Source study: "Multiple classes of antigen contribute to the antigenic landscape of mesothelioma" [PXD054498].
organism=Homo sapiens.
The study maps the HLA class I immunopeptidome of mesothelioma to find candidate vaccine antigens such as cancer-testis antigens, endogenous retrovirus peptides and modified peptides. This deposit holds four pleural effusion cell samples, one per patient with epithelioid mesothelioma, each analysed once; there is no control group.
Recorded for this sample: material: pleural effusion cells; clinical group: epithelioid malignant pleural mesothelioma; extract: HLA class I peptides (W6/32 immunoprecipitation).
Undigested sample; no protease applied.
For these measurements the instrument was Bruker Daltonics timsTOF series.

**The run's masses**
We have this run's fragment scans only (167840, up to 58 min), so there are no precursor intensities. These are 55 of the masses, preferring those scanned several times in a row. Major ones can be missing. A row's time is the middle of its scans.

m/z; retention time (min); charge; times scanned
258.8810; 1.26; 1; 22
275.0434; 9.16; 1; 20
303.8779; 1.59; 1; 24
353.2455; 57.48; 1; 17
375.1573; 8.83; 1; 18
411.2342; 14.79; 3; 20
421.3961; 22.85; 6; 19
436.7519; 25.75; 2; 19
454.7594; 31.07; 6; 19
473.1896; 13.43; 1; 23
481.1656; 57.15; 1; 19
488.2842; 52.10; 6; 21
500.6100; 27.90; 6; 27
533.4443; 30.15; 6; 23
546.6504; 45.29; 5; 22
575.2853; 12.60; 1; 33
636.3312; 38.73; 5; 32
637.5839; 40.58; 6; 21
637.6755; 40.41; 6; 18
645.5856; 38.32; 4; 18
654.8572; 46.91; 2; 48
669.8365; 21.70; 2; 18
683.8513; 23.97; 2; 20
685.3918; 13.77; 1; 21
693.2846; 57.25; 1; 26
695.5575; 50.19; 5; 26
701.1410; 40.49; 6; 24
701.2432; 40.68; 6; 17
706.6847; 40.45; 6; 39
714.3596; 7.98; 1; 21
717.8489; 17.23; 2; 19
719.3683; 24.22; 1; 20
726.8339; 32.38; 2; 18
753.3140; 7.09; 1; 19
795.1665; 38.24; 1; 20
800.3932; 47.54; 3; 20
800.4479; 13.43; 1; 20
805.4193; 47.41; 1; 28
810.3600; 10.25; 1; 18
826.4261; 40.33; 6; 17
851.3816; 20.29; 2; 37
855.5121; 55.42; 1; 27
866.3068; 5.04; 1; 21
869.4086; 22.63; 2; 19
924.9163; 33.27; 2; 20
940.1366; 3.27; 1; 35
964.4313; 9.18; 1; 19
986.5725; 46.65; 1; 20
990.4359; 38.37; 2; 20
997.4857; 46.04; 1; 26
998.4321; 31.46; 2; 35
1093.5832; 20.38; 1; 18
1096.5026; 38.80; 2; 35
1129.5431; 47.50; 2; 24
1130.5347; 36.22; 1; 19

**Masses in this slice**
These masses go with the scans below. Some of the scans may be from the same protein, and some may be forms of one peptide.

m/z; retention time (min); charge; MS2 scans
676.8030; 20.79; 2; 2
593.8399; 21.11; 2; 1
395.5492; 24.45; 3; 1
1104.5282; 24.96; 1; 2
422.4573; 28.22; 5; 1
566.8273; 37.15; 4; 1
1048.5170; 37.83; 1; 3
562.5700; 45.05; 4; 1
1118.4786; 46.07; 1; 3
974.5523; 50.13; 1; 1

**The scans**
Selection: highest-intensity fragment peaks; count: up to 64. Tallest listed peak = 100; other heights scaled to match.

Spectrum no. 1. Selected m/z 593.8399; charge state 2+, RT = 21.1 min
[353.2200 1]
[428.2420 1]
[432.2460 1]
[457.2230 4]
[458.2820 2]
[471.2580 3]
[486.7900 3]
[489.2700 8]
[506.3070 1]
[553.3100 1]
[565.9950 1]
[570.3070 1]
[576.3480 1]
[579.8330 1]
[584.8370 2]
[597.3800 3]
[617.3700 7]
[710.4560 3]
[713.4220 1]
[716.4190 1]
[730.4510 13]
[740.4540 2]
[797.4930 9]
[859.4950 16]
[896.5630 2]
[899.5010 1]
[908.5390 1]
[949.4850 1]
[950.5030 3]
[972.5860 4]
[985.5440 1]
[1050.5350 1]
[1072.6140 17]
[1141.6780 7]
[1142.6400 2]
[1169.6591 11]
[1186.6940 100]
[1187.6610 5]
Ions assigned: y4 = 432.2460, y5 +G = 489.2700, y6 +K = 617.3700, y7 +L = 730.4510, y8 +E = 859.4950, y9 +I = 972.5860, y9²⁺ = 486.7900, b4 = 457.2230, b5 +L = 570.3070, b9²⁺ = 471.2580, y7-NH3 = 713.4220, prec-H2O²⁺ = 584.8370, ELKG internal = 428.2420
Peptide: DVIELKGVSAR
Confidence: secure
Runners-up: -

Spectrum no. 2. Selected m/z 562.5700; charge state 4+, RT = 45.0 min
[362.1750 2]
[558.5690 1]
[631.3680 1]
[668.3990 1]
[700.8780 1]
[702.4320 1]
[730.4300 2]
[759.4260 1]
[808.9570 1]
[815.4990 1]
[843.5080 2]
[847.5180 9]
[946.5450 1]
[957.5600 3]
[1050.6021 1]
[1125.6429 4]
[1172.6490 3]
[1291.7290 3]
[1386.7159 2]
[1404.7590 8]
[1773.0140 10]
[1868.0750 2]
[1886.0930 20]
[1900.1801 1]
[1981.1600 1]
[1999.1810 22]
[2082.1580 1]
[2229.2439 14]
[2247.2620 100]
Ions assigned: y7 = 847.5180, y12 = 1404.7590, y13²⁺ +L = 759.4260, y14²⁺ +V = 808.9570, y15 +R = 1773.0140, y16 +L = 1886.0930, y17 +I = 1999.1810, b3 +[-17.0265]-QHI = 362.1750, b5 +LR = 631.3680, b6 +V = 730.4300, b7 +L = 843.5080, b8 +N = 957.5600, b10 +TN = 1172.6490, b12²⁺ +ID = 700.8780, b18 = 2082.1580, y16-H2O = 1868.0750, y17-H2O = 1981.1600, a6 = 702.4320, prec = 2247.2620
Peptide: [-17.0265]-QHILRVLNTNIDGRRKIAF
Confidence: secure
Runners-up: -

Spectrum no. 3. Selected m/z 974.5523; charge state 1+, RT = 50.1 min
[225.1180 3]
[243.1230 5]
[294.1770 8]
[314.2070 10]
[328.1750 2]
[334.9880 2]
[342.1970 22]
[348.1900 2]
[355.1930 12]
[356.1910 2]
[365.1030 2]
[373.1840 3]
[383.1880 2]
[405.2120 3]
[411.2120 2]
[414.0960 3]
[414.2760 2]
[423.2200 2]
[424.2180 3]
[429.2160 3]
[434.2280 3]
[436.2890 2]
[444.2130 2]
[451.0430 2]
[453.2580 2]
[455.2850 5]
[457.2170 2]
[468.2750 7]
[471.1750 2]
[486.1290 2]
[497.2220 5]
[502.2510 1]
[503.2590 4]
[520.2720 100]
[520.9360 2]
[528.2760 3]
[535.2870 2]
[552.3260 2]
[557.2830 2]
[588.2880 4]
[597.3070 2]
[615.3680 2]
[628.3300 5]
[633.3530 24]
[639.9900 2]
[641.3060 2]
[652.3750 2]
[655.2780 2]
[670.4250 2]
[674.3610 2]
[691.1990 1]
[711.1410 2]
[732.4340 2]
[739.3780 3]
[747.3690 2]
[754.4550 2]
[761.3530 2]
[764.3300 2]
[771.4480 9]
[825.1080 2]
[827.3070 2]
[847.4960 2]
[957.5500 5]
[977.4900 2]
Ions assigned: y2 +KF = 294.1770, y3 +E = 423.2200, y4 +P = 520.2720, y5 +I = 633.3530, y6 +V = 732.4340, b3 +[+42.0106]-SLV = 342.1970, b4 +I = 455.2850, b5 +P = 552.3260, y3-H2O = 405.2120, y4-H2O = 502.2510, y4-NH3 = 503.2590, a3 = 314.2070, PEK internal = 355.1930, IPEK internal = 468.2750, PEK internal 13C = 356.1910
Peptide: [+42.0106]-SLVIPEKF
Confidence: secure
Runners-up: -

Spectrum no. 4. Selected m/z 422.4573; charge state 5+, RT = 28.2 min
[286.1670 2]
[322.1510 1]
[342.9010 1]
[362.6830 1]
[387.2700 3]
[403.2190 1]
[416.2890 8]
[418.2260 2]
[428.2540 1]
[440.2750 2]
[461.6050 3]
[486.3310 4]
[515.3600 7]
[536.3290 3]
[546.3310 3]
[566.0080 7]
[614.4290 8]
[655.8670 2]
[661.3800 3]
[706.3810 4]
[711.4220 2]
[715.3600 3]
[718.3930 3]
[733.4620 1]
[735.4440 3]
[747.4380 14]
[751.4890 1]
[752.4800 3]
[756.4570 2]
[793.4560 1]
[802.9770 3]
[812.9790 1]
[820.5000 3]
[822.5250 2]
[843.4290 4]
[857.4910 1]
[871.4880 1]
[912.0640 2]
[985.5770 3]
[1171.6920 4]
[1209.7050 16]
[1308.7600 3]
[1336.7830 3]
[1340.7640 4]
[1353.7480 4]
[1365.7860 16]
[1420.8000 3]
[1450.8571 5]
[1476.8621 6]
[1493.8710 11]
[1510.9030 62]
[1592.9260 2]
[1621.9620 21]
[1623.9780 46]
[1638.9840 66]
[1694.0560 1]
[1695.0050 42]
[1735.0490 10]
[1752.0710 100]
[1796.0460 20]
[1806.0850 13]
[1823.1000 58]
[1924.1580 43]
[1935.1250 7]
Ions assigned: y3 +LRK = 416.2890, y4 +V = 515.3600, y5 +V = 614.4290, y6 +H = 751.4890, y7 +A = 822.5250, y8 +Y = 985.5770, y13 = 1510.9030, y14 +K = 1638.9840, y15 +I = 1752.0710, y16 +A = 1823.1000, y16²⁺ = 912.0640, y17 +T = 1924.1580, b3 +AIT = 286.1670, b17 = 1806.0850, y13-NH3 = 1493.8710, y13-NH3²⁺ = 747.4380, y14-NH3 = 1621.9620, y15-NH3 = 1735.0490, b13-NH3 = 1340.7640, b14-H2O = 1476.8621
Peptide: AITAIKGVGRRYAHVVLRK
Confidence: probable
Runners-up: -

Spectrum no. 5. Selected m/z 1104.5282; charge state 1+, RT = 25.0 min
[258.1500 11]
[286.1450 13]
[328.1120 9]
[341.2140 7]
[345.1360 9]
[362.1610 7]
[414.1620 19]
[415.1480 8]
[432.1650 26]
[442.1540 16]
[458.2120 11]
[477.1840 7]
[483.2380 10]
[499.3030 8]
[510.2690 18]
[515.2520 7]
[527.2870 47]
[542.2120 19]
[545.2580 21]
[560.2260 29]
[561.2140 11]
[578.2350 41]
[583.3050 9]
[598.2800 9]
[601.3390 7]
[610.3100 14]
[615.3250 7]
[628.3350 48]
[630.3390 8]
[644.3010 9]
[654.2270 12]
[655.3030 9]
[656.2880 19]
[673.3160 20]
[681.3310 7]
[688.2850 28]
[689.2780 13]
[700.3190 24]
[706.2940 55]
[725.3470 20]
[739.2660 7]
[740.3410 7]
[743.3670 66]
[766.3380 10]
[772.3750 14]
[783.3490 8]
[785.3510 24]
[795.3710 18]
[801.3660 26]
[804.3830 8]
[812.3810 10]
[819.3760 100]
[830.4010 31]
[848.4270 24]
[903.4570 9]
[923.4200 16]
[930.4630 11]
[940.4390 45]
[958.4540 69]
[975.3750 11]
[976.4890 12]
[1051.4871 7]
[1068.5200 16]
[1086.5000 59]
Ions assigned: y3 +SQQ = 362.1610, y4 +D = 477.1840, y5 +T = 578.2350, y6 +Q = 706.2940, y7 +L = 819.3760, b2 +WV = 286.1450, b4 +LQ = 527.2870, b5 +T = 628.3350, b6 +D = 743.3670, b7 +S = 830.4010, b8 +Q = 958.4540, y5-H2O = 560.2260, y5-NH3 = 561.2140, y6-H2O = 688.2850, y6-NH3 = 689.2780, y7-H2O = 801.3660, b4-NH3 = 510.2690, b5-H2O = 610.3100, b6-H2O = 725.3470, b7-H2O = 812.3810, b8-H2O = 940.4390, a2 = 258.1500, a4 = 499.3030, a8 = 930.4630, prec-H2O = 1086.5000, VLQ internal = 341.2140, QTD internal = 345.1360, QTDS internal = 432.1650, LQTD internal = 458.2120
Peptide: WVLQTDSQQ
Confidence: secure
Runners-up: -

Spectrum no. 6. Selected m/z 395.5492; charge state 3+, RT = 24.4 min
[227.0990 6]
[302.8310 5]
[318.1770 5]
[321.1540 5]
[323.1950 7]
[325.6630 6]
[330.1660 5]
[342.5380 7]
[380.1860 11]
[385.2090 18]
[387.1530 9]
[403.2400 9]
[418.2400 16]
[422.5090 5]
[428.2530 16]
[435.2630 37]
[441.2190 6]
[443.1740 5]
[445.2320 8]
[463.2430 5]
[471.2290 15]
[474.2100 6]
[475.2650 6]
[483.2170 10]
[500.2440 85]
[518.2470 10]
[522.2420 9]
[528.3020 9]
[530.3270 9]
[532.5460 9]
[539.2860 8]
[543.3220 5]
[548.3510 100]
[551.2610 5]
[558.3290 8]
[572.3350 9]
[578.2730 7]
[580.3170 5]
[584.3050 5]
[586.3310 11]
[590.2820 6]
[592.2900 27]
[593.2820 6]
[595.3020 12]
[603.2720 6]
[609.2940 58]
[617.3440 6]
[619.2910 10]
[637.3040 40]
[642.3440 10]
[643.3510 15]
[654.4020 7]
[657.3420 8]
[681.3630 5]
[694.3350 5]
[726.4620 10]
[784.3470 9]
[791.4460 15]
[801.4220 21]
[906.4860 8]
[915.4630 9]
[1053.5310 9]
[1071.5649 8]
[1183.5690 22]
Ions assigned: y3 +RFI = 435.2630, y4 +I = 548.3510, y7 +DDH = 915.4630, y8 +R = 1071.5649, b4 = 500.2440, b5 +H = 637.3040, b7 +IR = 906.4860, y3-NH3 = 418.2400, b4-NH3 = 483.2170, b5-H2O = 619.2910, b7-NH3²⁺ = 445.2320
Peptide: IRDDHIRFI
Confidence: probable
Runners-up: -

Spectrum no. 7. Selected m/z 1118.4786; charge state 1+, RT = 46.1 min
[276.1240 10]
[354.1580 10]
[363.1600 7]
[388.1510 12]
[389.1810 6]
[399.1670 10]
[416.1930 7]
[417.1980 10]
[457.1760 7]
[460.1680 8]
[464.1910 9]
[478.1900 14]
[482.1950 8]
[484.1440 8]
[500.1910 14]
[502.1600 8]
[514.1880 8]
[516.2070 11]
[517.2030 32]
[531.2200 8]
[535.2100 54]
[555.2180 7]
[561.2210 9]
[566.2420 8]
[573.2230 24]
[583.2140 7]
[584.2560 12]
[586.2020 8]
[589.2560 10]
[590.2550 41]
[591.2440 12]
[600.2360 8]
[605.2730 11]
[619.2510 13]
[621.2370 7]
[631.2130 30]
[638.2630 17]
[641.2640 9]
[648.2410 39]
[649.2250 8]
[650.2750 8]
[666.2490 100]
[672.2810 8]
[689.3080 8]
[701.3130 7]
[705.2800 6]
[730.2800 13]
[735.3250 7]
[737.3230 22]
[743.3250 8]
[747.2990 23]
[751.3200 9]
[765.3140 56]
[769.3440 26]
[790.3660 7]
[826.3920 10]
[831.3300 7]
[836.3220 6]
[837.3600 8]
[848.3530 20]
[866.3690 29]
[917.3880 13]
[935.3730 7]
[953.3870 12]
Ions assigned: y3 +TSF = 354.1580, y5 +MV = 584.2560, y7 +QG = 769.3440, b4 = 478.1900, b5 +G = 535.2100, b6 +M = 666.2490, b7 +V = 765.3140, b8 +T = 866.3690, b9 +S = 953.3870, y5-H2O = 566.2420, y7-H2O = 751.3200, b5-H2O = 517.2030, b6-H2O = 648.2410, b6-NH3 = 649.2250, b7-H2O = 747.2990, b8-H2O = 848.3530, b9-H2O = 935.3730, a7 = 737.3230, SFQ internal = 363.1600, GMVT internal = 389.1810, QGMV internal = 416.1930, FQGM internal = 464.1910
Peptide: DSFQGMVTSF
Confidence: secure
Runners-up: -

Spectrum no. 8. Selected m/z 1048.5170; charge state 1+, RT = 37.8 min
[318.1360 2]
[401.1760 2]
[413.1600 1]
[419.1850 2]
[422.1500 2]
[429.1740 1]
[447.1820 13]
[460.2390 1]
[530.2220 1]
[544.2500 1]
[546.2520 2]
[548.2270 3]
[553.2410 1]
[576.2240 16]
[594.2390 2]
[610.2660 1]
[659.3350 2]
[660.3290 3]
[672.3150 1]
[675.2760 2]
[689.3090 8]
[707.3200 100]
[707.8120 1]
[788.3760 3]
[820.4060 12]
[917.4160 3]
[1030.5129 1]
Ions assigned: y4 = 553.2410, y5 +G = 610.2660, y6 +P = 707.3200, y7 +I = 820.4060, b6 = 659.3350, b7 +E = 788.3760, b8 +E = 917.4160, y6-H2O = 689.3090, YEE internal = 422.1500, PGYE internal = 447.1820, PGYEE internal = 576.2240
Peptide: EVIPGYEEL
Confidence: probable
Runners-up: -

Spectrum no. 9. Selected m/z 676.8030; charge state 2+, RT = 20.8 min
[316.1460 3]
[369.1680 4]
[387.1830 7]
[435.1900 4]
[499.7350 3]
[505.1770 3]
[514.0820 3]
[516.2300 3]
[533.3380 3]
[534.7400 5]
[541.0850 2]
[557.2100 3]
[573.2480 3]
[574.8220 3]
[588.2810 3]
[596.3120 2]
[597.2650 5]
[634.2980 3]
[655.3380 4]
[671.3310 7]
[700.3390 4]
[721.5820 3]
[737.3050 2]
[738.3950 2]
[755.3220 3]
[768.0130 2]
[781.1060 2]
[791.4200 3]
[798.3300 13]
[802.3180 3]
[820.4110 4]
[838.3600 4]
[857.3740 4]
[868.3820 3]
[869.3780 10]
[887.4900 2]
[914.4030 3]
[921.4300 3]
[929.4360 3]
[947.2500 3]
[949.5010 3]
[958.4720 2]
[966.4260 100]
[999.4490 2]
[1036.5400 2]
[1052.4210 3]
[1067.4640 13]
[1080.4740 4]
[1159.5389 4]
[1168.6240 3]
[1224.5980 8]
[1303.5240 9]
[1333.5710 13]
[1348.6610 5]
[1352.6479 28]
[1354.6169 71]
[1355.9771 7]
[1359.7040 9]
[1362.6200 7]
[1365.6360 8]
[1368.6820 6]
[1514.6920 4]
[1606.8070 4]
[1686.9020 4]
Ions assigned: no assignments
Peptide: no reliable match

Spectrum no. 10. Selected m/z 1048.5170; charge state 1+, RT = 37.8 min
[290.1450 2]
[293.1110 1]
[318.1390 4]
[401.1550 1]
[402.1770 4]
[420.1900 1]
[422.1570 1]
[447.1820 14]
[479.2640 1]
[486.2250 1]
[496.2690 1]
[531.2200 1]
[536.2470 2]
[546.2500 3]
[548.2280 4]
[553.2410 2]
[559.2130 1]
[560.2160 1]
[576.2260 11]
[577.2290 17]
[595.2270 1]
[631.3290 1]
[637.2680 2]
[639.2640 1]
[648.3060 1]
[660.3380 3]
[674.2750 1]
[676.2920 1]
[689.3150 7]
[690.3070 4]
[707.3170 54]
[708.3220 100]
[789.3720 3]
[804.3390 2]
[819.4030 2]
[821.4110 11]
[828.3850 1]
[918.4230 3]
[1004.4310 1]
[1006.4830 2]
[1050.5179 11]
Ions assigned: y4 = 553.2410, y6 +PG = 707.3170, b5 = 496.2690, y6-H2O = 689.3150, YEE internal = 422.1570, PGYE internal = 447.1820, PGYEE internal = 576.2260, y6-H2O 13C = 690.3070
Peptide: EVIPGYEEL
Confidence: probable
Runners-up: MMREQLQL (outside chance)
The evidence is split between these peptides.

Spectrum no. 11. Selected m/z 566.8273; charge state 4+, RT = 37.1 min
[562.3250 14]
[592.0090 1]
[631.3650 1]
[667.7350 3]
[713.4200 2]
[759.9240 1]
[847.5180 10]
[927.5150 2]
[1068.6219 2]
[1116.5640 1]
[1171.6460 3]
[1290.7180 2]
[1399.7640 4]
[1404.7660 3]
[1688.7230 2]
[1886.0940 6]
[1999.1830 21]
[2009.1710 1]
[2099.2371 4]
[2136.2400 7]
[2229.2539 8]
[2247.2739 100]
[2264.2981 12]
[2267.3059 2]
Against scan 2, the neutral mass is about 17.03 Da heavier. Recurring here: scan 2's y7, y12, y16 and y17.
Ions assigned: y7 = 847.5180, y11 = 1290.7180, y12 +N = 1404.7660, y16 = 1886.0940, y17 +I = 1999.1830, y18 +H = 2136.2400, y18²⁺ = 1068.6219, b18 = 2099.2371, b5-NH3 = 631.3650, b12-H2O = 1399.7640, prec-H2O⁴⁺ = 562.3250, prec = 2264.2981
Peptide: QHILRVLNTNIDGRRKIAF
Confidence: probable
Runners-up: -

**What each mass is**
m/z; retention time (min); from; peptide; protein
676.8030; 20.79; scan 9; unassigned; -
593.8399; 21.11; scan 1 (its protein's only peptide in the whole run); DVIELKGVSAR; KLHL26 (rests on one peptide)
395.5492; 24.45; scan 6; IRDDHIRFI; CYFIP2
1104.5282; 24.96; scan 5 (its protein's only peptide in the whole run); WVLQTDSQQ; LRRC59 (rests on one peptide)
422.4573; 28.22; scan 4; AITAIKGVGRRYAHVVLRK; RPS18
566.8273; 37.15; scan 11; QHILRVLNTNIDGRRKIAF; RPS18
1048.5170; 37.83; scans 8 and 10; EVIPGYEEL; CYFIP2
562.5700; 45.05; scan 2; [-17.0265]-QHILRVLNTNIDGRRKIAF; RPS18
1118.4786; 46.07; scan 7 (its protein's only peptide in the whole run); DSFQGMVTSF; MTMR4 (rests on one peptide)
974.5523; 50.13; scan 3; [+42.0106]-SLVIPEKF; RPS18

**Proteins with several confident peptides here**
- Scans 2, 3, 4 and 11: 3 peptides of Small ribosomal subunit protein uS13 (RPS18, P62269). These scans cover residues 2-47 of its 152 residues.
- Scans 6, 8 and 10: 2 peptides of Cytoplasmic FMR1-interacting protein 2 (CYFIP2, Q96F07). These scans cover residues 229-237 and 352-360 of its 1278 residues.